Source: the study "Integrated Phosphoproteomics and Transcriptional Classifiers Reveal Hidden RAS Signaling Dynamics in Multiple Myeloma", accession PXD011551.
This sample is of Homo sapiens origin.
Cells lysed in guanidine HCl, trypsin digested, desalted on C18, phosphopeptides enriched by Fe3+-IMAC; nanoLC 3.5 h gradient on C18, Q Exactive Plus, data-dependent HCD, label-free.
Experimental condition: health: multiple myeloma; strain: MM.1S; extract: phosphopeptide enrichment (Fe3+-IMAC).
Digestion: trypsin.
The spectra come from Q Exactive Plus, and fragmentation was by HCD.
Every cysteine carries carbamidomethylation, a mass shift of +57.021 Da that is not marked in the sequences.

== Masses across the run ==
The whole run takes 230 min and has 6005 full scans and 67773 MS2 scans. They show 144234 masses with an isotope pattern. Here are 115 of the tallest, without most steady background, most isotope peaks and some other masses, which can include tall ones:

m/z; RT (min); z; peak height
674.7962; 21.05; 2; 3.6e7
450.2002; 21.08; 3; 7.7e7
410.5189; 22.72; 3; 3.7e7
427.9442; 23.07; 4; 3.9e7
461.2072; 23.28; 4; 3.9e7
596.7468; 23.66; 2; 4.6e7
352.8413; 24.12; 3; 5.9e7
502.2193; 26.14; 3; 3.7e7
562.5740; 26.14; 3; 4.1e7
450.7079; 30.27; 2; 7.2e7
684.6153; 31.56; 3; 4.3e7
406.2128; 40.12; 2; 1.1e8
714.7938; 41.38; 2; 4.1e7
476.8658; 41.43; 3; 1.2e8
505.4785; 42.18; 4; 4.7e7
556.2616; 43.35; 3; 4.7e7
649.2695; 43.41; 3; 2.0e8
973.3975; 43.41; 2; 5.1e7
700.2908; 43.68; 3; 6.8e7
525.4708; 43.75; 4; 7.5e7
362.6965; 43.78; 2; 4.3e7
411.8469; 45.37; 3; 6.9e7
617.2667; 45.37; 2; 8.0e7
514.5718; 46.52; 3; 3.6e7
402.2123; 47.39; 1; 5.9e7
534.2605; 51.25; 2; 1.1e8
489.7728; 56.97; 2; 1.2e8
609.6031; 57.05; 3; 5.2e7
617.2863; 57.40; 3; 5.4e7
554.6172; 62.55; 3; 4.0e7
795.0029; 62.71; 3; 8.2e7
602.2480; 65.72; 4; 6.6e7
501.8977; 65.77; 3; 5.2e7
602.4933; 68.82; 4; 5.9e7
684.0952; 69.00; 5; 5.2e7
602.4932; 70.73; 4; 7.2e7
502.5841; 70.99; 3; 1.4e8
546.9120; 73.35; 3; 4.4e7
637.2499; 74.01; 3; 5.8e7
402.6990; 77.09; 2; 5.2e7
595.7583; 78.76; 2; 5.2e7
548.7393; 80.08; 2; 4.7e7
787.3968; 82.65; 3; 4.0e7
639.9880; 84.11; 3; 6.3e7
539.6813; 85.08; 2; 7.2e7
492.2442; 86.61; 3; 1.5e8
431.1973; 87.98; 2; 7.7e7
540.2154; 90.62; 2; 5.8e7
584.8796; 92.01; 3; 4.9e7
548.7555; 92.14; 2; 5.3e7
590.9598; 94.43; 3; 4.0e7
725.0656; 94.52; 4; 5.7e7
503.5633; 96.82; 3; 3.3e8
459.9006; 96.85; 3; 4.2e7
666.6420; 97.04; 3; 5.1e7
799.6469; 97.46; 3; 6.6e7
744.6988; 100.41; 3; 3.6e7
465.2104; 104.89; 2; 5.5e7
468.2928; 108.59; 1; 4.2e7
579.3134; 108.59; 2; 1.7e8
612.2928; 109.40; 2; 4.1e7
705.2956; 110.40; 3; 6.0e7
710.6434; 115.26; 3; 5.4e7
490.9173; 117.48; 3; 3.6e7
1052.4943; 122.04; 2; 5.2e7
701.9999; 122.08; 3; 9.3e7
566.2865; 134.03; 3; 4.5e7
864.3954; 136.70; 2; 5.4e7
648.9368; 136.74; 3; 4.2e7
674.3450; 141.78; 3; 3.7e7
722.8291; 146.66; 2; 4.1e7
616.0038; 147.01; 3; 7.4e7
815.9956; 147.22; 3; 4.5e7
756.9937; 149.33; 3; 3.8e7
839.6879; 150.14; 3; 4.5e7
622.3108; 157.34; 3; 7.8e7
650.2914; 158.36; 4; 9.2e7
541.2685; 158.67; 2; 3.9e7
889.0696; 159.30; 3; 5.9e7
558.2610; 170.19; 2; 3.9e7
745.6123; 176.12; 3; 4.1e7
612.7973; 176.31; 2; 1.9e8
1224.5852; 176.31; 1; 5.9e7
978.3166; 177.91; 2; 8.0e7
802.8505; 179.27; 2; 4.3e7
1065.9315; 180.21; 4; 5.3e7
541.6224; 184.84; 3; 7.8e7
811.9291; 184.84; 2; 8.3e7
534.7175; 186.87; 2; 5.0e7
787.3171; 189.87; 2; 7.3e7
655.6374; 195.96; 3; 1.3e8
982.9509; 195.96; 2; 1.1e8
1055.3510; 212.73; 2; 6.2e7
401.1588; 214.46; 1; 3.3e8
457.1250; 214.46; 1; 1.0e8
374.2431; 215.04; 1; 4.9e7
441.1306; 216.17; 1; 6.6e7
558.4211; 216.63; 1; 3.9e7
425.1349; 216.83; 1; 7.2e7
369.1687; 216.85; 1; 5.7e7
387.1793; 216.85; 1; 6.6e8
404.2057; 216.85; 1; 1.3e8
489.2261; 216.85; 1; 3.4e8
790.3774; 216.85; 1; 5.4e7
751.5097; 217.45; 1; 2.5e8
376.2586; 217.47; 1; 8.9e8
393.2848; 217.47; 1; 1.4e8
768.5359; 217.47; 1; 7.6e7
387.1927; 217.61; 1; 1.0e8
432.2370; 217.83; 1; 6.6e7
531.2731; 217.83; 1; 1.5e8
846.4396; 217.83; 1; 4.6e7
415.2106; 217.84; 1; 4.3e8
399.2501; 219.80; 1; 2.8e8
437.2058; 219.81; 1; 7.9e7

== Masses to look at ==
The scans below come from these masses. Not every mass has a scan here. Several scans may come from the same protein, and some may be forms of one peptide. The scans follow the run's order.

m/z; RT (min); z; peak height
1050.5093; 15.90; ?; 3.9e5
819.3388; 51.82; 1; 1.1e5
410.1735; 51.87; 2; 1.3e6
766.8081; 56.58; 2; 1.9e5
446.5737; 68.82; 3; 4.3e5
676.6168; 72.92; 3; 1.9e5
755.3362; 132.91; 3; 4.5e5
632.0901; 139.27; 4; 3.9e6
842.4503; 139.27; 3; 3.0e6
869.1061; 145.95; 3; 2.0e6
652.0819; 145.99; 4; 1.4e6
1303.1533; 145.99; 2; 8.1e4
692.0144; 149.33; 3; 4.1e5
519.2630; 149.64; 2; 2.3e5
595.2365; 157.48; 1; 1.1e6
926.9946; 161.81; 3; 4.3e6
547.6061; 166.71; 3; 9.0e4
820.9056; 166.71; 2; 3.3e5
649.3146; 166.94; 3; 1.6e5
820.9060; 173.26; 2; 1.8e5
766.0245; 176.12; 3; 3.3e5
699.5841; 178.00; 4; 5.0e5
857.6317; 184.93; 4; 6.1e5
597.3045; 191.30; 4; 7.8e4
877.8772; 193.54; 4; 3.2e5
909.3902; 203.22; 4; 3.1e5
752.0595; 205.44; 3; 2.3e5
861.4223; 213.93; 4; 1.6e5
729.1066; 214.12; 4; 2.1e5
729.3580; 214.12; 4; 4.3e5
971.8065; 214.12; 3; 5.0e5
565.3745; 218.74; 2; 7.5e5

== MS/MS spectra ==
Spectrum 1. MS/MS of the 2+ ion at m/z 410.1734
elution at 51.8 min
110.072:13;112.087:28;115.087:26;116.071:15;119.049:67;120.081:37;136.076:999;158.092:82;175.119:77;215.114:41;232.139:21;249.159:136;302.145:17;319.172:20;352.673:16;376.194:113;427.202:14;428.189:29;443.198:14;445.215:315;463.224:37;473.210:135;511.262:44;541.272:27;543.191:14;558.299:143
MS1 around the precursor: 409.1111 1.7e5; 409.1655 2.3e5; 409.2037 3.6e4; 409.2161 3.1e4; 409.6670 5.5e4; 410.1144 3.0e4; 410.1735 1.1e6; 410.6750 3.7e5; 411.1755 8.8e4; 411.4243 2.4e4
Putative IDs: {"YLS(ph)GSGR": "firm"}
Explained peaks:
  112.087 imm(R-NH3)
  136.076 imm(Y)
  158.092 y_1-NH3
  175.119 y_1
  215.114 y_2-NH3
  232.139 y_2
  249.159 a_2
  302.145 y_3-NH3
  319.172 y_3
  376.194 y_4
  445.215 y_5-H3PO4
  543.191 y_5
  558.299 y_6-H3PO4

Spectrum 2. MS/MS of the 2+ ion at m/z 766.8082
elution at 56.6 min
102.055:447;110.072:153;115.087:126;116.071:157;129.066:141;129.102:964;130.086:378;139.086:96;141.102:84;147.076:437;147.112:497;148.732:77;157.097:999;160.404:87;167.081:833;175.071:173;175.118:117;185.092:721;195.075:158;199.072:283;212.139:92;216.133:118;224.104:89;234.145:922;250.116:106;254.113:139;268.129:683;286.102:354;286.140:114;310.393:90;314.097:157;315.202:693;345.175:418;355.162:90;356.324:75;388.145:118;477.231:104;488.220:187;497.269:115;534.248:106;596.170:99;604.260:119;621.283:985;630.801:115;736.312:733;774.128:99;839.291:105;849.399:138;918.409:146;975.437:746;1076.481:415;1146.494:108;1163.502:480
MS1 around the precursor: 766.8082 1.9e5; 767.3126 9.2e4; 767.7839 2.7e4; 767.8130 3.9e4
Putative IDs: {"SSPSTGS(ph)LDSGNESK": "firm"}
Explained peaks:
  102.055 imm(E)
  129.102 y_1-H2O
  130.086 y_1-NH3
  147.076 a_2
  147.112 y_1
  157.097 int(SP-CO)
  167.081 int(SP-H2O)
  175.071 b_2
  185.092 int(SP)
  216.133 y_2-H2O
  234.145 y_2
  254.113 b_3-H2O
  268.129 int(PST-H2O)
  286.140 int(PST)
  345.175 y_3-H2O
  388.145 int(SGNE)
  477.231 y_4
  488.220 y_10-H3PO4²⁺
  534.248 y_5
  604.260 y_6-NH3
  621.283 y_6
  736.312 y_7
  849.399 y_8
  918.409 y_9-H3PO4
  975.437 y_10-H3PO4
  1076.481 y_11-H3PO4

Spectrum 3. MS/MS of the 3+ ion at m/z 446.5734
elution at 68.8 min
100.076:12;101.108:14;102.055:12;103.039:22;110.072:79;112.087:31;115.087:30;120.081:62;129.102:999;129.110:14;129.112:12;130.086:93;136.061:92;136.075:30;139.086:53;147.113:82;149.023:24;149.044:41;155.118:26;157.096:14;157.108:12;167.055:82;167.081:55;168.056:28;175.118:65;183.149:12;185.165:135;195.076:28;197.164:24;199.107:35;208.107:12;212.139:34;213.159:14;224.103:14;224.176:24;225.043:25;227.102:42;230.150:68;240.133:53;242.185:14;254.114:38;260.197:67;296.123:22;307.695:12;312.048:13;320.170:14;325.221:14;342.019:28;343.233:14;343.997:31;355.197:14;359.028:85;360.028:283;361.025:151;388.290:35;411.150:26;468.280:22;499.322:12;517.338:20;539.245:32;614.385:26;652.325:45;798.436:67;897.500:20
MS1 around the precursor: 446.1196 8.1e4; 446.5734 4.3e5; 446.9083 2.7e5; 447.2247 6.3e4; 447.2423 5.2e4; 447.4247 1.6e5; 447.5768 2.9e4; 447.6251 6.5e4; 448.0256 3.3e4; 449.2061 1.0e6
Putative IDs: {"TKIVDS(ph)PEKLK": "firm"}
Explained peaks:
  101.108 imm(K)
  102.055 imm(E)
  129.102 y_1-H2O
  130.086 y_1-NH3
  147.113 y_1
  212.139 b_2-H2O
  230.150 b_2
  242.185 y_2-H2O
  260.197 y_2
  307.695 y_5²⁺
  325.221 b_3-H2O
  343.233 b_3
  388.290 y_3
  499.322 y_4-H2O
  517.338 y_4
  614.385 y_5
  798.436 y_7-H3PO4
  897.500 y_8-H3PO4

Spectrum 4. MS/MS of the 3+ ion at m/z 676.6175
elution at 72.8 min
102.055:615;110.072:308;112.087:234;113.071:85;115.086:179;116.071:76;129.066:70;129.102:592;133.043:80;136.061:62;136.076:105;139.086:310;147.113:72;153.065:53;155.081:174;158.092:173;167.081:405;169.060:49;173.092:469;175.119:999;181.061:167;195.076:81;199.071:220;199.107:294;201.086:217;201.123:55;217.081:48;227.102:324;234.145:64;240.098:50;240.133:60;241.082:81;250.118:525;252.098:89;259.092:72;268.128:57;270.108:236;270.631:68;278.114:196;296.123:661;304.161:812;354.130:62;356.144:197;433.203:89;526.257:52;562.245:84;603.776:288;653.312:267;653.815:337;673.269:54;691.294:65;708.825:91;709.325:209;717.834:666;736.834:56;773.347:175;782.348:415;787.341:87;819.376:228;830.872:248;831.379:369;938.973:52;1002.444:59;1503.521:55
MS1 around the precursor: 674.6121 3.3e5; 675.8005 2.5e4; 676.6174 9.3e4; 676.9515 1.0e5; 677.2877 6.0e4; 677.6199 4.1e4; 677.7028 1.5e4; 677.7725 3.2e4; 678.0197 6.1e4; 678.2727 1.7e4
Putative IDs: {"AES(ph)PEEVACRKEEEER": "firm"}
Explained peaks:
  102.055 imm(E)
  112.087 imm(R-NH3)
  133.043 imm(C(cam))
  158.092 y_1-NH3
  173.092 a_2
  175.119 y_1
  199.107 int(PE-CO)
  201.086 b_2
  227.102 int(PE)
  241.082 int(EE-H2O)
  259.092 int(EE)
  270.108 b_3-H3PO4
  304.161 y_2
  356.144 int(PEE)
  433.203 y_3
  562.245 y_4
  603.776 y_9²⁺
  653.312 y_10²⁺
  653.815 y_10²⁺ iso1
  673.269 y_5-H2O
  691.294 y_5
  708.825 y_11-H2O²⁺
  709.325 y_11-NH3²⁺
  717.834 y_11²⁺
  773.347 y_12-H2O²⁺
  782.348 y_12²⁺
  819.376 y_6
  830.872 y_13²⁺
  831.379 y_13²⁺ iso1

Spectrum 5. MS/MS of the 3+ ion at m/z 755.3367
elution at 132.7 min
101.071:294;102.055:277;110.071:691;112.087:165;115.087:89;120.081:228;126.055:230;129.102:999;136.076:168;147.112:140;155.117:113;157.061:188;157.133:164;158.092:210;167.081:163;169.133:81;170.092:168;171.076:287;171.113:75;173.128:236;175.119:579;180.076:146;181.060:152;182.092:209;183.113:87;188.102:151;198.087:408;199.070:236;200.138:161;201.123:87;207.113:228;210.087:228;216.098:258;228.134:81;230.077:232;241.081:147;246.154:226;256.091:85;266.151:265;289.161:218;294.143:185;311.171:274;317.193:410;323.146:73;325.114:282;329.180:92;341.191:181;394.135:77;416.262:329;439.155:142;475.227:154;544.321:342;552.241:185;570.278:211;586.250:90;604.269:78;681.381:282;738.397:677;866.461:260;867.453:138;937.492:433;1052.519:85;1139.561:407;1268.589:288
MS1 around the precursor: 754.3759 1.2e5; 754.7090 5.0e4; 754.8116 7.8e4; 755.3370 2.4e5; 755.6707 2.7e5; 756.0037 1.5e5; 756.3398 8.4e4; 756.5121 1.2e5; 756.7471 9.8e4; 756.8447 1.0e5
Putative IDs: {"QSLSS(ph)ADNLESDAQGHQVAAR": "fair", "QSLS(ph)SADNLESDAQGHQVAAR": "speculative"}
Explained peaks under the best match:
  101.071 a_1
  102.055 imm(E)
  110.071 imm(H)
  112.087 imm(R-NH3)
  158.092 y_1-NH3
  171.113 int(VA)
  173.128 int(SL-CO)
  175.119 y_1
  183.113 int(SL-H2O)
  188.102 a_2
  198.087 b_2-H2O
  199.070 b_2-NH3
  200.138 int(NL-CO)
  201.123 int(SL)
  216.098 b_2
  228.134 int(NL)
  230.077 int(DN)
  246.154 y_2
  311.171 b_3-H2O
  317.193 y_3
  323.146 int(QGH)
  329.180 b_3
  341.191 y_6²⁺
  416.262 y_4
  439.155 int(LSS(ph)A)
  544.321 y_5
  570.278 y_11²⁺
  681.381 y_6
  738.397 y_7
  866.461 y_8
  937.492 y_9
  1052.519 y_10
  1139.561 y_11
  1268.589 y_12

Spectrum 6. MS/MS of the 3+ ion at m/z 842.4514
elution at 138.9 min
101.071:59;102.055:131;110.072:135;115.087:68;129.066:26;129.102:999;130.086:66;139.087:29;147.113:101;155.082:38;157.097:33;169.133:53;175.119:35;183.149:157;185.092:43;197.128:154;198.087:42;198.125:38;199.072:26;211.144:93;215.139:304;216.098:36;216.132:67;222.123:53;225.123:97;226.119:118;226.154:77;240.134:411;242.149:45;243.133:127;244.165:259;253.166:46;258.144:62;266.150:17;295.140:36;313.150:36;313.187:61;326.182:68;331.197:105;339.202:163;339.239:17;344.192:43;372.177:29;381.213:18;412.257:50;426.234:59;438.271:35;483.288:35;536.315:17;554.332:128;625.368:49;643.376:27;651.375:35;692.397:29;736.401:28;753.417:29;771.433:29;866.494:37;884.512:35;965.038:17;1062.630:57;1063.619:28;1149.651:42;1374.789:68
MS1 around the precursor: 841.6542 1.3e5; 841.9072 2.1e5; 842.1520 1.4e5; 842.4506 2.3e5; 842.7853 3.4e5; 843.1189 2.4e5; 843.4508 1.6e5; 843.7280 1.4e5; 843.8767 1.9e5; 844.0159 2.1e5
Putative IDs: {"ELEKPIQSKPQSPVIQAAAVS(ph)PK": "fair", "ELEKPIQSKPQS(ph)PVIQAAAVSPK": "speculative"}
Explained peaks under the best match:
  101.071 imm(Q)
  102.055 a_1
  129.102 y_1-H2O
  130.086 y_1-NH3
  147.113 y_1
  157.097 y_3-H3PO4²⁺
  215.139 a_2
  225.123 b_2-H2O
  226.154 y_2-H2O
  242.149 y_5-H3PO4²⁺
  243.133 b_2
  244.165 y_2
  295.140 int(PQS-H2O)
  313.150 int(PQS)
  313.187 y_3-H3PO4
  326.182 int(QSK-H2O)
  339.202 int(PIQ)
  339.239 int(KPI)
  344.192 int(QSK)
  372.177 b_3
  412.257 y_4-H3PO4
  426.234 int(PIQS)
  438.271 int(PVIQ)
  483.288 y_5-H3PO4
  554.332 y_6-H3PO4
  625.368 y_7-H3PO4
  692.397 b_6-H2O
  753.417 y_8-H3PO4
  866.494 y_9-H3PO4
  1062.630 y_11-H3PO4
  1149.651 y_12-H3PO4
  1374.789 y_14-H3PO4

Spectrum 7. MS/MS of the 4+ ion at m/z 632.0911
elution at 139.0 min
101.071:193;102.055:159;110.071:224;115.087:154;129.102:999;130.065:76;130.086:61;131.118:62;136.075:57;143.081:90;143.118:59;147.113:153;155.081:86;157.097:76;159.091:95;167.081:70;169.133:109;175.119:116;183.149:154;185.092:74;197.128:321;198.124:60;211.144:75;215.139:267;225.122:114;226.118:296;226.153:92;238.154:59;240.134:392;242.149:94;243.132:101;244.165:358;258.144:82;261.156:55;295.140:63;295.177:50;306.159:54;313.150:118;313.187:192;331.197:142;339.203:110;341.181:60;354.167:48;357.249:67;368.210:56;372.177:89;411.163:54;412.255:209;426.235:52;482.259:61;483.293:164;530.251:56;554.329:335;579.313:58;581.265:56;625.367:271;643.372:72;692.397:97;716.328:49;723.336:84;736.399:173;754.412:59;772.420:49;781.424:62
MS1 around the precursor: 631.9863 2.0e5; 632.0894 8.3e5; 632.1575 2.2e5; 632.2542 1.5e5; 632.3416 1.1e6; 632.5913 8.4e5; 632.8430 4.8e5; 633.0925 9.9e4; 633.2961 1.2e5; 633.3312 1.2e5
Putative IDs: {"ELEKPIQSKPQSPVIQAAAVS(ph)PK": "good"}
Explained peaks:
  101.071 imm(Q)
  102.055 a_1
  129.102 y_1-H2O
  130.086 y_1-NH3
  147.113 y_1
  157.097 y_3-H3PO4²⁺
  215.139 a_2
  225.122 b_2-H2O
  226.153 y_2-H2O
  242.149 y_5-H3PO4²⁺
  243.132 b_2
  244.165 y_2
  295.140 int(PQS-H2O)
  313.150 int(PQS)
  313.187 y_3-H3PO4
  339.203 int(PIQ)
  354.167 b_3-H2O
  372.177 b_3
  411.163 y_3
  412.255 y_4-H3PO4
  426.235 int(PIQS)
  482.259 b_4-H2O
  483.293 y_5-H3PO4
  554.329 y_6-H3PO4
  579.313 b_5-H2O
  581.265 y_5
  625.367 y_7-H3PO4
  692.397 b_6-H2O
  723.336 y_7
  772.420 b_14-H2O²⁺
  781.424 b_14²⁺

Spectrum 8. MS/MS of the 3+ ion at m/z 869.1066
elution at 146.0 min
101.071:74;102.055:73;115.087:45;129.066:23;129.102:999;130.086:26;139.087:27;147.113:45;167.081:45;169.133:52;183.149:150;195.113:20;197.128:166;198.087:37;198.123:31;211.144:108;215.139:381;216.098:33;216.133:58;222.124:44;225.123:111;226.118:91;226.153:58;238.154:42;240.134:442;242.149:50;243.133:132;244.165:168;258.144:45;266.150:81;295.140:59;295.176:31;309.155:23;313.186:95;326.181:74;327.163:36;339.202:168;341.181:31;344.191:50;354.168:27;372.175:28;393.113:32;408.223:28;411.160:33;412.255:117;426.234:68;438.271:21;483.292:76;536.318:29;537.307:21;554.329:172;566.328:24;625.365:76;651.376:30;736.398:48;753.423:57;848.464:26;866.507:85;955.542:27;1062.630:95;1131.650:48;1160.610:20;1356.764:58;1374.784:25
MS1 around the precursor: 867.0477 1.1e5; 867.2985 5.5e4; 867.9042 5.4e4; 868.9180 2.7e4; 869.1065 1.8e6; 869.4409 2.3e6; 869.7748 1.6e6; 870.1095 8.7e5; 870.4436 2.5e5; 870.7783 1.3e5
Compared with scan 7, this peptide measures about 79.96 Da heavier. Shared peaks include that scan's b_2, b_3, y_1, y_2 and y_3.
Putative IDs: {"ELEKPIQSKPQS(ph)PVIQAAAVS(ph)PK": "good", "ELEKPIQS(ph)KPQSPVIQAAAVS(ph)PK": "speculative"}
Explained peaks under the best match:
  101.071 imm(Q)
  102.055 a_1
  129.102 y_1-H2O
  130.086 y_1-NH3
  147.113 y_1
  215.139 a_2
  225.123 b_2-H2O
  226.153 y_2-H2O
  242.149 y_5-H3PO4²⁺
  243.133 b_2
  244.165 y_2
  313.186 y_3-H3PO4
  326.181 int(QSK-H2O)
  339.202 int(PIQ)
  344.191 int(QSK)
  354.168 b_3-H2O
  372.175 b_3
  393.113 int(PQS(ph))
  411.160 y_3
  412.255 y_4-H3PO4
  426.234 int(PIQS)
  438.271 int(PVIQ)
  483.292 y_5-H3PO4
  554.329 y_6-H3PO4
  625.365 y_7-H3PO4
  651.376 int(PIQSKP)
  753.423 y_8-H3PO4
  866.507 y_9-H3PO4
  1062.630 y_11-H3PO4
  1160.610 y_11

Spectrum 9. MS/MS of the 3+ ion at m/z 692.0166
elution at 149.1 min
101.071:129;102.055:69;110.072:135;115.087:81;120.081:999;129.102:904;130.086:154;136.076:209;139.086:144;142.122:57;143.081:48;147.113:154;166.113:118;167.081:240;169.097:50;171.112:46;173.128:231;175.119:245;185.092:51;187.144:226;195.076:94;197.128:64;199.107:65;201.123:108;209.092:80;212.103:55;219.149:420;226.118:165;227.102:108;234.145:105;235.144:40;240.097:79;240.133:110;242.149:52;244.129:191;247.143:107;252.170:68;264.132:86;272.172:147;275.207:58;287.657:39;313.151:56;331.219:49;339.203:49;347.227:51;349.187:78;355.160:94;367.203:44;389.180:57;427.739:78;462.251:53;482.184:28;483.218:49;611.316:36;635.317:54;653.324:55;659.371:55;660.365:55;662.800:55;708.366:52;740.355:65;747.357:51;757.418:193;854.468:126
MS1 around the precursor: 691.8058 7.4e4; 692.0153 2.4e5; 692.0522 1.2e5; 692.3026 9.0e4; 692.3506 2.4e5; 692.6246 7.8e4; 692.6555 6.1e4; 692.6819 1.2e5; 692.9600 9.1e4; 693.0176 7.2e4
Putative IDs: {"FVDKYSISLS(ph)PPEQQKK": "good"}
Explained peaks:
  101.071 imm(Q)
  102.055 imm(E)
  120.081 imm(F)
  129.102 y_1-H2O
  130.086 y_1-NH3
  136.076 imm(Y)
  147.113 y_1
  219.149 a_2
  247.143 b_2
  275.207 y_2
  355.160 int(PEQ)
  427.739 y_7²⁺
  462.251 y_8-H3PO4²⁺
  483.218 int(PEQQ)
  611.316 int(PEQQK)
  635.317 b_5-H2O
  653.324 b_5
  660.365 y_5
  708.366 int(PPEQQK)
  740.355 b_6
  757.418 y_6
  854.468 y_7

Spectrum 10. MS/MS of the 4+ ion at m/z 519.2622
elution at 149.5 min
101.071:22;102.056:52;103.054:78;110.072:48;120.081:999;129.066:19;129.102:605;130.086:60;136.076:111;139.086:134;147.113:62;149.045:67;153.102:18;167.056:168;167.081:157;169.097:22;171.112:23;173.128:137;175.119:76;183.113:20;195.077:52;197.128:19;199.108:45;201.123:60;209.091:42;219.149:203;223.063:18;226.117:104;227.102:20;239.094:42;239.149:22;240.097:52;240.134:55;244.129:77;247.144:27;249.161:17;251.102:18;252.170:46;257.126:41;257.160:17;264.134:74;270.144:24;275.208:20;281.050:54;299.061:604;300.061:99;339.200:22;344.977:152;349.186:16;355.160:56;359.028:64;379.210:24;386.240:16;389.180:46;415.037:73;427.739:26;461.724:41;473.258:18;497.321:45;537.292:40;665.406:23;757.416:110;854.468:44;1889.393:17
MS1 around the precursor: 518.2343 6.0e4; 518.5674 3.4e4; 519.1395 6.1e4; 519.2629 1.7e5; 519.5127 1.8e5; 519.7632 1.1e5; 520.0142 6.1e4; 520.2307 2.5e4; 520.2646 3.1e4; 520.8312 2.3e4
Putative IDs: {"FVDKYSISLS(ph)PPEQQKK": "tentative", "FVDKYSIS(ph)LSPPEQQKK": "speculative", "FVDKYS(ph)ISLSPPEQQKK": "speculative", "FVDKY(ph)SISLSPPEQQKK": "speculative"}
Explained peaks under the best match:
  101.071 imm(Q)
  102.056 imm(E)
  120.081 imm(F)
  129.102 y_1-H2O
  130.086 y_1-NH3
  136.076 imm(Y)
  147.113 y_1
  219.149 a_2
  247.144 b_2
  275.208 y_2
  355.160 int(PEQ)
  379.210 y_6²⁺
  386.240 y_3-NH3
  427.739 y_7²⁺
  757.416 y_6
  854.468 y_7

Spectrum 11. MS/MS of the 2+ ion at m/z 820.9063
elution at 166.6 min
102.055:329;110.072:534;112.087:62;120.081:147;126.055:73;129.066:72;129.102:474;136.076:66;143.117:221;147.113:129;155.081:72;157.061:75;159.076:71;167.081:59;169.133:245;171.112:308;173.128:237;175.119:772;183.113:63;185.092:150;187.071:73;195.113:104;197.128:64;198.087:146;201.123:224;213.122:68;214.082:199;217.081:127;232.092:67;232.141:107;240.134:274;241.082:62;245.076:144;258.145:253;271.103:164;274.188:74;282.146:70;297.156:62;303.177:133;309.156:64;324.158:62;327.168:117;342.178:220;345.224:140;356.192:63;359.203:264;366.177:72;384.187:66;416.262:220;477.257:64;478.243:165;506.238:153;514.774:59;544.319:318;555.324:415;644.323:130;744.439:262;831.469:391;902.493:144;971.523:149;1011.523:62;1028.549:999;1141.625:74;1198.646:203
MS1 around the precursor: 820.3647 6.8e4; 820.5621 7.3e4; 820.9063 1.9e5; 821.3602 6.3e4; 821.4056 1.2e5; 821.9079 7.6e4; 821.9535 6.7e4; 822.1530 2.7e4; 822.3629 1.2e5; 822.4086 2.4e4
Putative IDs: {"LGSSGLGS(ph)ASSIQAAVR": "firm"}
Explained peaks:
  112.087 imm(R-NH3)
  143.117 a_2
  159.076 int(AS)
  171.112 b_2
  173.128 int(SI-CO)
  175.119 y_1
  183.113 int(SI-H2O)
  201.123 int(SI)
  214.082 int(GSS-H2O)
  232.092 int(GSS)
  240.134 b_3-H2O
  258.145 b_3
  274.188 y_2
  327.168 b_4-H2O
  345.224 y_3
  384.187 b_5-H2O
  416.262 y_4
  514.774 y_11-H3PO4²⁺
  544.319 y_5
  744.439 y_7
  831.469 y_8
  971.523 y_10-H3PO4
  1028.549 y_11-H3PO4
  1141.625 y_12-H3PO4
  1198.646 y_13-H3PO4

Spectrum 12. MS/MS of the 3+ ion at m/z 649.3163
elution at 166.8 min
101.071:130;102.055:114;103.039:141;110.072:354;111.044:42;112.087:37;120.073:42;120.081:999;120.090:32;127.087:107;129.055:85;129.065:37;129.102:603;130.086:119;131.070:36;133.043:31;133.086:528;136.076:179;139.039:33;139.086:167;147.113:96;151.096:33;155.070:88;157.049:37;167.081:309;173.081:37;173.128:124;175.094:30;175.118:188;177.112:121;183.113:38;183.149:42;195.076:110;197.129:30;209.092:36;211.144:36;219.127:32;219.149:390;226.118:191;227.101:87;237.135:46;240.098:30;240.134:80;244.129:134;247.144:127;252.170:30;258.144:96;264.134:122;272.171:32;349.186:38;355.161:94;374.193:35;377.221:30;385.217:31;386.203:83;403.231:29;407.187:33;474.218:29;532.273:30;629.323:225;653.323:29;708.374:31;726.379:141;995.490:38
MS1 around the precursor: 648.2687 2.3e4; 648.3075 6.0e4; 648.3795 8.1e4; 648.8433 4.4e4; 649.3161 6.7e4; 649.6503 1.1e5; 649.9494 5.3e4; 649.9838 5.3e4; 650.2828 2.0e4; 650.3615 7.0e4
Compared with scan 9, this peptide measures about 128.10 Da lighter. The peaks in common include scan 9's b_2, b_5 and y_1. Shifted by that mass: scan 9's y_5 to 532.273 (y_4 here), y_6 to 629.323 (y_5 here), y_7 to 726.379 (y_6 here).
Putative IDs: {"FVDKYSISLS(ph)PPEQQK": "tentative", "FVDKYSIS(ph)LSPPEQQK": "speculative", "FVDKYS(ph)ISLSPPEQQK": "speculative"}
Explained peaks under the best match:
  101.071 imm(Q)
  102.055 imm(E)
  120.081 imm(F)
  129.102 y_1-H2O
  130.086 y_1-NH3
  136.076 imm(Y)
  147.113 y_1
  219.149 a_2
  247.144 b_2
  258.144 y_2-NH3
  355.161 int(PEQ)
  385.217 y_3-H2O
  386.203 y_3-NH3
  403.231 y_3
  532.273 y_4
  629.323 y_5
  653.323 b_5
  708.374 y_6-H2O
  726.379 y_6

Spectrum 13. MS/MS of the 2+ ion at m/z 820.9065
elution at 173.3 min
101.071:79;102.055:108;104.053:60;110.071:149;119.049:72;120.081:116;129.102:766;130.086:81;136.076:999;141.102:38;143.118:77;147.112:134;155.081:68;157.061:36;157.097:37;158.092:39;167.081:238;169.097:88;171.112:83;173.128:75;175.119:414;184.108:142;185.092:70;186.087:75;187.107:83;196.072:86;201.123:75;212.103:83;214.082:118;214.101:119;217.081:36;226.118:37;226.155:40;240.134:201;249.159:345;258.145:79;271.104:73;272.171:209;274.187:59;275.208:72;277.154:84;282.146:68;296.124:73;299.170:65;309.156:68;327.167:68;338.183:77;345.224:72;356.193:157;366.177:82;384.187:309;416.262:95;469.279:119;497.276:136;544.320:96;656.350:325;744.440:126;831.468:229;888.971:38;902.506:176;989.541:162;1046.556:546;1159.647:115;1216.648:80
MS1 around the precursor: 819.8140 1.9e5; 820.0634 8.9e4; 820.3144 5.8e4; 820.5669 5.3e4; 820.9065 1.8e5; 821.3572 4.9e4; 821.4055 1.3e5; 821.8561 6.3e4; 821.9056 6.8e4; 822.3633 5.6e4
The same precursor as scan 11, but 7 min later. A modification may sit on another residue here, which would move the fragments between the two sites. Recurring here: that scan's b_3, y_1, y_2, y_3, y_4, y_5, y_7 and y_8.
Putative IDs: {"LGSS(ph)GLGSASSIQAAVR": "good", "LGS(ph)SGLGSASSIQAAVR": "speculative"}
Explained peaks under the best match:
  101.071 imm(Q)
  143.118 a_2
  158.092 y_1-NH3
  171.112 b_2
  175.119 y_1
  240.134 b_3-H2O
  258.145 b_3
  274.187 y_2
  327.167 b_4-H3PO4
  345.224 y_3
  384.187 b_5-H3PO4
  416.262 y_4
  497.276 b_6-H3PO4
  544.320 y_5
  744.440 y_7
  831.468 y_8
  902.506 y_9
  989.541 y_10
  1046.556 y_11
  1159.647 y_12

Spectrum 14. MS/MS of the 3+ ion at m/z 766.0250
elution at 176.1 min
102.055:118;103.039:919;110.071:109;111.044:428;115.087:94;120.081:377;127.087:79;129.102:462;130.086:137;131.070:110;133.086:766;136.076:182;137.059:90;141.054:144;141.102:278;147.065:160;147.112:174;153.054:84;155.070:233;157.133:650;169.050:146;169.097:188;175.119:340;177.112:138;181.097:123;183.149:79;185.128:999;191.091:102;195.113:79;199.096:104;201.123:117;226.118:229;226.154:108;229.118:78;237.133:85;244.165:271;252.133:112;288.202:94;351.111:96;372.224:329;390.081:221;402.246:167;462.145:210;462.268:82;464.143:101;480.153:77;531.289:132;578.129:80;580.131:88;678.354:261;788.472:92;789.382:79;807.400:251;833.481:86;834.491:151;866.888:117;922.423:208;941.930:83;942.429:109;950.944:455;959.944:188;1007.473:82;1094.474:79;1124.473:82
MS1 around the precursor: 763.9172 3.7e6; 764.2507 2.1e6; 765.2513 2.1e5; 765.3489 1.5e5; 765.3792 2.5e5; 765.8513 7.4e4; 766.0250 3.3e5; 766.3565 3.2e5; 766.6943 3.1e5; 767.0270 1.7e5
Putative IDs: {"IALPAPRGS(ph)GTASDDEFENLR": "tentative", "IALPAPRGSGT(ph)ASDDEFENLR": "tentative", "IALPAPRGSGTAS(ph)DDEFENLR": "speculative"}
Explained peaks under the best match:
  102.055 imm(E)
  120.081 imm(F)
  157.133 a_2
  175.119 y_1
  185.128 b_2
  288.202 y_2
  402.246 y_3
  531.289 y_4
  678.354 y_5
  789.382 y_6-H2O
  807.400 y_6
  866.888 y_16-H3PO4²⁺
  922.423 y_7
  950.944 y_18-H3PO4²⁺
  1007.473 y_19-H3PO4²⁺
  1124.473 y_9

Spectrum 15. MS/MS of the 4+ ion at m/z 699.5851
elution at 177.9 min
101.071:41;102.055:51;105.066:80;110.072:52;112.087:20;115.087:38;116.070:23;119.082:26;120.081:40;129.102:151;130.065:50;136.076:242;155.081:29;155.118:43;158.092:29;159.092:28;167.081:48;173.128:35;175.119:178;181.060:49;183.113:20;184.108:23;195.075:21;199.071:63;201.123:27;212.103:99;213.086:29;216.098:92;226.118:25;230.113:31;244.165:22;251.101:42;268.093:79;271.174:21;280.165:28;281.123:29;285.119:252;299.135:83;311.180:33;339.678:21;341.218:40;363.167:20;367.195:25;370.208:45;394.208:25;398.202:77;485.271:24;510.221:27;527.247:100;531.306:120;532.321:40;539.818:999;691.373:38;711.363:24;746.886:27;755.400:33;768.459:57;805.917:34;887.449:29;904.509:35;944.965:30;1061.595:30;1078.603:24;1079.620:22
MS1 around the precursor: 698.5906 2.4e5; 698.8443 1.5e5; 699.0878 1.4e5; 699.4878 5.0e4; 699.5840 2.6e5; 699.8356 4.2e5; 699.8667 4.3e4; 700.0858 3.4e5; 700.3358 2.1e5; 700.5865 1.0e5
Putative IDs: {"SQS(ph)LPNSLDYTQTSDPGRHVMLLR": "good", "SQSLPNS(ph)LDYTQTSDPGRHVMLLR": "speculative"}
Explained peaks under the best match:
  101.071 imm(Q)
  110.072 imm(H)
  112.087 imm(R-NH3)
  136.076 imm(Y)
  155.081 int(PG)
  158.092 y_1-NH3
  173.128 int(SL-CO)
  175.119 y_1
  183.113 int(SL-H2O)
  184.108 int(PN-CO)
  199.071 b_2-NH3
  201.123 int(SL)
  212.103 int(PN)
  213.086 int(DP)
  216.098 b_2
  230.113 int(TQ)
  271.174 y_2-NH3
  281.123 int(PNS-H2O)
  285.119 b_3-H3PO4
  299.135 int(PNS)
  311.180 int(PGR)
  398.202 b_4-H3PO4
  527.247 int(PNSLD)
  531.306 y_9-NH3²⁺
  532.321 y_4
  539.818 y_9²⁺
  691.373 y_12²⁺
  746.886 y_13-NH3²⁺
  755.400 y_13²⁺
  768.459 y_6
  805.917 y_14²⁺
  887.449 y_15²⁺
  944.965 y_16²⁺
  1061.595 y_9-NH3

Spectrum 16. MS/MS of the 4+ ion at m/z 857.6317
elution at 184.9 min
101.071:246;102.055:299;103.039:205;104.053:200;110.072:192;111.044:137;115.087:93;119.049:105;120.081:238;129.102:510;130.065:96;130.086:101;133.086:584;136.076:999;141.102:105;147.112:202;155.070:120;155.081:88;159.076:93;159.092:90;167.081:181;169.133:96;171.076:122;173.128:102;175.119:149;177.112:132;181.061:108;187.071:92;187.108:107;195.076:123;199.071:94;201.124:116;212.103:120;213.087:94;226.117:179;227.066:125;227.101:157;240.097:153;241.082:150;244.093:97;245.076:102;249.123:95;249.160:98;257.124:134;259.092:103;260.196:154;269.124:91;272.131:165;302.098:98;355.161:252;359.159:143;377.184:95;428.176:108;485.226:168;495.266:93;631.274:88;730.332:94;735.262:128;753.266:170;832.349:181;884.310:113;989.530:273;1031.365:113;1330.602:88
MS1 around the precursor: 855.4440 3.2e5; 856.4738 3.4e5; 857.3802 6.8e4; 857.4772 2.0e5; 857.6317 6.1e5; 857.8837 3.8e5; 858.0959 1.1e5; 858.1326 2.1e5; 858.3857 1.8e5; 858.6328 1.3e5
Putative IDs: {"RCS(ph)VTSMESTVSSGTQTTVQDDPEQFEVIK selected as M+1": "tentative"}
Explained peaks:
  101.071 imm(Q)
  102.055 imm(E)
  104.053 imm(M)
  120.081 imm(F)
  129.102 y_1-H2O
  130.086 y_1-NH3
  147.112 y_1
  260.196 y_2
  485.226 b_4-H3PO4
  495.266 y_8²⁺
  753.266 b_6-H2O
  884.310 b_7-H2O
  989.530 y_8
  1031.365 b_8
  1330.602 y_11-NH3

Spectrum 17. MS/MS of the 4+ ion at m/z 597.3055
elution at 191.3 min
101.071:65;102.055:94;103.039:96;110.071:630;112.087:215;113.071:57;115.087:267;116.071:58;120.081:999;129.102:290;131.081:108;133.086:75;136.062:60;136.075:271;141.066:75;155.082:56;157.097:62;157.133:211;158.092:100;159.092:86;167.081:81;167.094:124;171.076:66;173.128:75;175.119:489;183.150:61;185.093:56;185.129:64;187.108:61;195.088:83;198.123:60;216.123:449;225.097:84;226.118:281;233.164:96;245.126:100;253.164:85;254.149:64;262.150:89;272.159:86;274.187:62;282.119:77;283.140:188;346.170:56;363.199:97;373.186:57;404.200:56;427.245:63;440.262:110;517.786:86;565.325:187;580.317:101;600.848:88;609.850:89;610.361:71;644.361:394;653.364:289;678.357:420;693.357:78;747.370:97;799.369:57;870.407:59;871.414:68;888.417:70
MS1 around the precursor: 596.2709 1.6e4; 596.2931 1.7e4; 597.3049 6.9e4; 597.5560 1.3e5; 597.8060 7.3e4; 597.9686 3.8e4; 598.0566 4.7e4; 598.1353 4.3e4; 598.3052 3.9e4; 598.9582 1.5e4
Putative IDs: {"LFGHSSTSALSAILRS(ph)PAFTSR": "good"}
Explained peaks:
  110.071 imm(H)
  112.087 imm(R-NH3)
  120.081 imm(F)
  157.133 int(AL-CO)
  158.092 y_1-NH3
  167.094 int(GH-CO)
  175.119 y_1
  185.129 int(AL)
  195.088 int(GH)
  225.097 int(HS)
  233.164 a_2
  245.126 y_2-NH3
  254.149 int(SAL-H2O)
  262.150 y_2
  272.159 int(SAL)
  282.119 int(GHS)
  346.170 y_3-NH3
  363.199 y_3
  565.325 y_10-H3PO4²⁺
  600.848 y_11-H3PO4²⁺
  644.361 y_12-H3PO4²⁺
  678.357 y_6
  693.357 y_12²⁺
  747.370 y_7-H3PO4
  799.369 b_8-H2O
  870.407 b_9-H2O
  888.417 b_9

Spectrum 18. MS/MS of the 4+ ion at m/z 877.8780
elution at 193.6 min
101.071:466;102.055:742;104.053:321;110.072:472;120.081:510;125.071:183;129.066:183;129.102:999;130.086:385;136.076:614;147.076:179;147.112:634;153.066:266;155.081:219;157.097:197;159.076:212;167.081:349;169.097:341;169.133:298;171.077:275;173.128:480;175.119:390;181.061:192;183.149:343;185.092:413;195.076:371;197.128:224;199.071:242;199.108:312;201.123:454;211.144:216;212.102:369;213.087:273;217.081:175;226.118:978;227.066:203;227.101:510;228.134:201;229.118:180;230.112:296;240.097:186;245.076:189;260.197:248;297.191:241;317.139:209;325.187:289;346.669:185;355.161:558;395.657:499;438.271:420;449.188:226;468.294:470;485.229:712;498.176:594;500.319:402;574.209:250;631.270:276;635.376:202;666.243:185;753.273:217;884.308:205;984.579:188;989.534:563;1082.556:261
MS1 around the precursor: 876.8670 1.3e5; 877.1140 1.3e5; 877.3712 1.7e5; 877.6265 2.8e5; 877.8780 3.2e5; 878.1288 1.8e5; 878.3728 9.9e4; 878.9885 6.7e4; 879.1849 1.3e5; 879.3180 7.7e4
Putative IDs: {"RCS(ph)VT(ph)SMESTVSSGTQTTVQDDPEQFEVIK selected as M+2": "tentative", "RCS(ph)VTS(ph)MESTVSSGTQTTVQDDPEQFEVIK selected as M+2": "speculative", "RCS(ph)VTSMES(ph)TVSSGTQTTVQDDPEQFEVIK selected as M+2": "speculative"}
Explained peaks under the best match:
  101.071 imm(Q)
  102.055 imm(E)
  104.053 imm(M)
  120.081 imm(F)
  129.102 y_1-H2O
  130.086 y_1-NH3
  147.112 y_1
  260.197 y_2
  317.139 b_2
  485.229 b_4-H3PO4
  635.376 y_5
  666.243 b_5-H3PO4
  753.273 b_6-H3PO4
  884.308 b_7-H3PO4
  989.534 y_8

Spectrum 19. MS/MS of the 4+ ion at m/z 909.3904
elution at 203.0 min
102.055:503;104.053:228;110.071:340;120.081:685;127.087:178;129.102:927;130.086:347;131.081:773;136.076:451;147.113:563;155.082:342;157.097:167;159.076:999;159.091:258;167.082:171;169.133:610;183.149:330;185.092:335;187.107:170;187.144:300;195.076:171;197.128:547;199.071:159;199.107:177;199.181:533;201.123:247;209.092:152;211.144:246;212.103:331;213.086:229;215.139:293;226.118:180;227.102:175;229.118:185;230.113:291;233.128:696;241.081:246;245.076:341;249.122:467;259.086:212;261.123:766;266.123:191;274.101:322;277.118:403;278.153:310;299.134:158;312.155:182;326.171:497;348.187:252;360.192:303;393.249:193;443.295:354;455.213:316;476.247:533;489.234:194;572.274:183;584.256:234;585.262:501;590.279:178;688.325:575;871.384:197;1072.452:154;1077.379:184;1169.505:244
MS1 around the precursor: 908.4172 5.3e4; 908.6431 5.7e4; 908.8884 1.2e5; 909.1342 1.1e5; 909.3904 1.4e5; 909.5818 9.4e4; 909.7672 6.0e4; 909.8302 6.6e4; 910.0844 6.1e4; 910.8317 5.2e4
Putative IDs: {"ESEGLY(ph)GQPGDETYQDIFRDFSQMASNNPEK selected as M+2": "speculative", "ESEGLYGQPGDETY(ph)QDIFRDFSQMASNNPEK selected as M+2": "speculative", "ES(ph)EGLYGQPGDETYQDIFRDFSQMASNNPEK selected as M+2": "speculative"}
Explained peaks under the best match:
  102.055 a_1
  104.053 imm(M)
  120.081 imm(F)
  129.102 y_1-H2O
  130.086 y_1-NH3
  136.076 imm(Y)
  147.113 y_1
  187.107 y_3²⁺
  199.071 b_2-H2O
  584.256 y_5-NH3
  585.262 y_5-NH3 iso1
  688.325 y_6

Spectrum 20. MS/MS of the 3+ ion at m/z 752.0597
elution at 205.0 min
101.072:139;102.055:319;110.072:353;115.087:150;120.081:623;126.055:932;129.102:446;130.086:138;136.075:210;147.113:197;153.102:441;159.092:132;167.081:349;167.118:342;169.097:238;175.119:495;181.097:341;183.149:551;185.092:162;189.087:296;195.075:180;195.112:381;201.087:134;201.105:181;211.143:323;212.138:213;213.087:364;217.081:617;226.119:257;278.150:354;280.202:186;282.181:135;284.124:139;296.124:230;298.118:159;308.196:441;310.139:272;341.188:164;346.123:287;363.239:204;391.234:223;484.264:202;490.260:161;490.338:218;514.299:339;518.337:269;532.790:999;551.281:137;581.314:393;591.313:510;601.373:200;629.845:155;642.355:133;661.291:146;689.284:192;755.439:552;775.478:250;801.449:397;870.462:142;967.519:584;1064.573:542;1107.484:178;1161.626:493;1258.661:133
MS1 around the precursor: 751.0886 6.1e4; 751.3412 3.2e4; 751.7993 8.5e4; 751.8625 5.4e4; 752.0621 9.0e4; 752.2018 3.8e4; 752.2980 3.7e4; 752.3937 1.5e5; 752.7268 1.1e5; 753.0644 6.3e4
Putative IDs: {"AET(ph)PPLPIPPPPPDIQPLER": "firm"}
Explained peaks:
  101.072 imm(Q)
  102.055 imm(E)
  175.119 y_1
  201.087 b_2
  284.124 b_3-H3PO4
  308.196 int(PPL)
  310.139 int(PPD)
  484.264 y_8²⁺
  514.299 y_4
  532.790 y_9²⁺
  551.281 int(PPDIQ)
  581.314 y_10²⁺
  591.313 b_6-H3PO4
  629.845 y_11²⁺
  642.355 y_5
  661.291 a_6
  689.284 b_6
  755.439 y_6
  801.449 b_8-H3PO4
  870.462 y_7
  967.519 y_8
  1064.573 y_9
  1161.626 y_10

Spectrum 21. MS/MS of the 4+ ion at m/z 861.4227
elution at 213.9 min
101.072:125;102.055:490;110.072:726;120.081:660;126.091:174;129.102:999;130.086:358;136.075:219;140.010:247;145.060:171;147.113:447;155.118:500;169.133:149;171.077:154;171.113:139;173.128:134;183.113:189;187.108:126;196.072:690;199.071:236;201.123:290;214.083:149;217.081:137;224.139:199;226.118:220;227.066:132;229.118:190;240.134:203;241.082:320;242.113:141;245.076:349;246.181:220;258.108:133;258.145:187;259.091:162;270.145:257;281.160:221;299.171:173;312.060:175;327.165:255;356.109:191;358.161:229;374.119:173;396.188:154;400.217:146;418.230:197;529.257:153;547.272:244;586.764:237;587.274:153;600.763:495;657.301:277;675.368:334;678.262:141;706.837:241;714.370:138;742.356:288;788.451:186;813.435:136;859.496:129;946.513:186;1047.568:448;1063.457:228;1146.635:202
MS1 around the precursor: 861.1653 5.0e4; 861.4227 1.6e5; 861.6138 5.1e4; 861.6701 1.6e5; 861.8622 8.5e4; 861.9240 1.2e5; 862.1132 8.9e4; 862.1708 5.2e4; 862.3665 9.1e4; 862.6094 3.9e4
Putative IDs: {"GSS(ph)LSGTDDGAQEVVKDILEDVVTSAIKEAAEK selected as M+1": "fair", "GS(ph)SLSGTDDGAQEVVKDILEDVVTSAIKEAAEK selected as M+1": "speculative", "GSSLS(ph)GTDDGAQEVVKDILEDVVTSAIKEAAEK selected as M+1": "speculative", "GSSLSGT(ph)DDGAQEVVKDILEDVVTSAIKEAAEK selected as M+1": "speculative"}
Explained peaks under the best match:
  101.072 imm(Q)
  102.055 imm(E)
  129.102 y_1-H2O
  130.086 y_1-NH3
  145.060 b_2
  147.113 y_1
  214.083 b_3-H3PO4
  258.145 y_2-H2O
  312.060 b_3
  327.165 b_4-H3PO4
  358.161 int(LED)
  400.217 y_4-H2O
  418.230 y_4
  529.257 y_5-H2O
  547.272 y_5
  675.368 y_6
  788.451 y_7
  946.513 y_9
  1047.568 y_10
  1146.635 y_11

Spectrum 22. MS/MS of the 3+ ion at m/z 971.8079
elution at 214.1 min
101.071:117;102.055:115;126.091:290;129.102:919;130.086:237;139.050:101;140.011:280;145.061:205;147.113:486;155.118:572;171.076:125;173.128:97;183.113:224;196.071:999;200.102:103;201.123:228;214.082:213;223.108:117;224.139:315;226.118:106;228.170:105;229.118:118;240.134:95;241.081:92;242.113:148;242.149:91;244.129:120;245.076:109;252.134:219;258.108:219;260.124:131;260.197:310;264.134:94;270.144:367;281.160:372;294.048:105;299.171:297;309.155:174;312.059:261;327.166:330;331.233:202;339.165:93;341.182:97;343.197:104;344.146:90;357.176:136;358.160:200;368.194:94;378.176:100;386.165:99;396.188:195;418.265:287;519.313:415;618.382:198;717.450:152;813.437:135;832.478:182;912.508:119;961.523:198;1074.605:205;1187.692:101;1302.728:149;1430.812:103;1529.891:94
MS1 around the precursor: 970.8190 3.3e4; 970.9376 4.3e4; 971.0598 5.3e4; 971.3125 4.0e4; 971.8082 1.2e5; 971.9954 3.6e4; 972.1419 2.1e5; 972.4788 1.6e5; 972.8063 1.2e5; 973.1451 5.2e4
Putative IDs: {"GSS(ph)LSGTDDGAQEVVKDILEDVVTSAIK": "good", "GS(ph)SLSGTDDGAQEVVKDILEDVVTSAIK": "speculative"}
Explained peaks under the best match:
  101.071 imm(Q)
  102.055 imm(E)
  129.102 y_1-H2O
  130.086 y_1-NH3
  145.061 b_2
  147.113 y_1
  201.123 y_4-NH3²⁺
  214.082 b_3-H3PO4
  242.113 int(TSA-H2O)
  260.124 int(TSA)
  260.197 y_2
  294.048 b_3-H2O
  312.059 b_3
  327.166 b_4-H3PO4
  331.233 y_3
  339.165 int(QEV-H2O)
  343.197 int(VKD)
  344.146 int(EDV)
  357.176 int(QEV)
  358.160 int(LED)
  386.165 int(GAQE)
  418.265 y_4
  519.313 y_5
  618.382 y_6
  717.450 y_7
  832.478 y_8
  961.523 y_9
  1074.605 y_10
  1187.692 y_11
  1430.812 y_13
  1529.891 y_14

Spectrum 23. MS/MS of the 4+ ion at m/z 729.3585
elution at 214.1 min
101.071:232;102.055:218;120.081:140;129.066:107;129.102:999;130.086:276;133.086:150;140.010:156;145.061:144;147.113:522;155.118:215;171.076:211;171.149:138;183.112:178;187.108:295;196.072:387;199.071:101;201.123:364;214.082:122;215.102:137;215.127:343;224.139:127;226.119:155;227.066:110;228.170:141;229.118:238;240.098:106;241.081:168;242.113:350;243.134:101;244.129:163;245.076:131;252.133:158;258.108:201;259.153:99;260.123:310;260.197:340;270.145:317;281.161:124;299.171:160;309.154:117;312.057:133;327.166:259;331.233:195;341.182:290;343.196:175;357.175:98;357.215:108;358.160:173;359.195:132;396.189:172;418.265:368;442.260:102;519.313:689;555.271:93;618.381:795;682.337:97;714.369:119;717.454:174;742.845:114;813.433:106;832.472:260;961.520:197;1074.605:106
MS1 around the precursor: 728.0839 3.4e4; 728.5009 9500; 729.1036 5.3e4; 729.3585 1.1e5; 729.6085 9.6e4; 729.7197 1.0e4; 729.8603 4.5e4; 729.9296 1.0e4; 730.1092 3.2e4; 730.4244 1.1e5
Putative IDs: {"GSS(ph)LSGTDDGAQEVVKDILEDVVTSAIK selected as M+1": "tentative", "GSSLS(ph)GTDDGAQEVVKDILEDVVTSAIK selected as M+1": "speculative", "GS(ph)SLSGTDDGAQEVVKDILEDVVTSAIK selected as M+1": "speculative", "GSSLSGT(ph)DDGAQEVVKDILEDVVTSAIK selected as M+1": "speculative"}
Explained peaks under the best match:
  101.071 imm(Q)
  102.055 imm(E)
  129.102 y_1-H2O
  130.086 y_1-NH3
  145.061 b_2
  147.113 y_1
  201.123 y_4-NH3²⁺
  214.082 b_3-H3PO4
  242.113 int(TSA-H2O)
  260.123 int(TSA)
  260.197 y_2
  312.057 b_3
  327.166 b_4-H3PO4
  331.233 y_3
  343.196 int(VKD)
  357.175 int(QEV)
  357.215 int(KDI)
  358.160 int(LED)
  359.195 int(LSGT)
  418.265 y_4
  519.313 y_5
  618.381 y_6
  717.454 y_7
  832.472 y_8
  961.520 y_9
  1074.605 y_10

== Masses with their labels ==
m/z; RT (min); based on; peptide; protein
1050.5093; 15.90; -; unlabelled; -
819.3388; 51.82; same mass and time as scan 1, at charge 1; YLS(ph)GSGR; ARFGEF2
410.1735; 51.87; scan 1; YLS(ph)GSGR; ARFGEF2
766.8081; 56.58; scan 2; SSPSTGS(ph)LDSGNESK; ACAP2
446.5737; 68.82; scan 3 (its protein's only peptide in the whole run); TKIVDS(ph)PEKLK; NUF2 (rests on one peptide)
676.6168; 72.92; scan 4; AES(ph)PEEVACRKEEEER; HUWE1
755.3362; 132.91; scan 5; QSLSS(ph)ADNLESDAQGHQVAAR (site uncertain); ARFGEF2
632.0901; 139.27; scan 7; ELEKPIQSKPQSPVIQAAAVS(ph)PK; ARFGEF2
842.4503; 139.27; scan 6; ELEKPIQSKPQSPVIQAAAVS(ph)PK (site uncertain); ARFGEF2
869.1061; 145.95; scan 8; ELEKPIQSKPQS(ph)PVIQAAAVS(ph)PK (site uncertain); ARFGEF2
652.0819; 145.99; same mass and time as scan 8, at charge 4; ELEKPIQSKPQS(ph)PVIQAAAVS(ph)PK (site uncertain); ARFGEF2
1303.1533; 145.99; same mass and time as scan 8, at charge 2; ELEKPIQSKPQS(ph)PVIQAAAVS(ph)PK (site uncertain); ARFGEF2
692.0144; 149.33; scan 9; FVDKYSISLS(ph)PPEQQKK; ACAP2
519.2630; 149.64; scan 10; FVDKYSISLS(ph)PPEQQKK (site uncertain); ACAP2
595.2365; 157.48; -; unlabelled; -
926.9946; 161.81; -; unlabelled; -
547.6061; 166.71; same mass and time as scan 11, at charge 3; LGSSGLGS(ph)ASSIQAAVR; HUWE1
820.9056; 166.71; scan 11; LGSSGLGS(ph)ASSIQAAVR; HUWE1
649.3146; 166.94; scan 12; FVDKYSISLS(ph)PPEQQK (site uncertain); ACAP2
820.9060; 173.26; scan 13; LGSS(ph)GLGSASSIQAAVR (site uncertain); HUWE1
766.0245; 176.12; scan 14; IALPAPRGS(ph)GTASDDEFENLR (site uncertain); HUWE1
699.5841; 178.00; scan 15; SQS(ph)LPNSLDYTQTSDPGRHVMLLR (site uncertain); RMDN3
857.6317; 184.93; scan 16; RCS(ph)VTSMESTVSSGTQTTVQDDPEQFEVIK selected as M+1 (only a guess); ARFGEF2, if the peptide is right
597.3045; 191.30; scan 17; LFGHSSTSALSAILRS(ph)PAFTSR; HUWE1
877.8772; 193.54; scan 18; RCS(ph)VT(ph)SMESTVSSGTQTTVQDDPEQFEVIK selected as M+2 (only a guess); ARFGEF2, if the peptide is right
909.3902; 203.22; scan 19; ESEGLY(ph)GQPGDETYQDIFRDFSQMASNNPEK selected as M+2 (only a guess); ACAP2, if the peptide is right
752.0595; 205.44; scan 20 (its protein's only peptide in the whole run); AET(ph)PPLPIPPPPPDIQPLER; HOMEZ (rests on one peptide)
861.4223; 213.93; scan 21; GSS(ph)LSGTDDGAQEVVKDILEDVVTSAIKEAAEK selected as M+1 (site uncertain); ARFGEF2
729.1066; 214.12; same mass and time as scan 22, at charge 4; GSS(ph)LSGTDDGAQEVVKDILEDVVTSAIK (site uncertain); ARFGEF2
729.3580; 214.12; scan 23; GSS(ph)LSGTDDGAQEVVKDILEDVVTSAIK selected as M+1 (site uncertain); ARFGEF2
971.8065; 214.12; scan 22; GSS(ph)LSGTDDGAQEVVKDILEDVVTSAIK (site uncertain); ARFGEF2
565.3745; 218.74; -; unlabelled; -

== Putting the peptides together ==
- Scans 1, 5, 6, 7, 8, 21, 22 and 23: 5 peptides of Brefeldin A-inhibited guanine nucleotide-exchange protein 2 (ARFGEF2, Q9Y6D5). These scans cover residues 207-229, 275-307, 345-365 and 1013-1019 of its 1785 residues. Scans 16 and 18 may belong here too.
- Scans 2, 9, 10 and 12: 3 peptides of Arf-GAP with coiled-coil, ANK repeat and PH domain-containing protein 2 (ACAP2, Q15057). These scans cover residues 378-392 and 512-528 of its 778 residues. Scan 19 may belong here too.
- Scans 4, 11, 13, 14 and 17: 4 peptides of E3 ubiquitin-protein ligase HUWE1 (HUWE1, Q7Z6Z7). These scans cover residues 1393-1408, 1895-1915, 3112-3133 and 3750-3766 of its 4374 residues.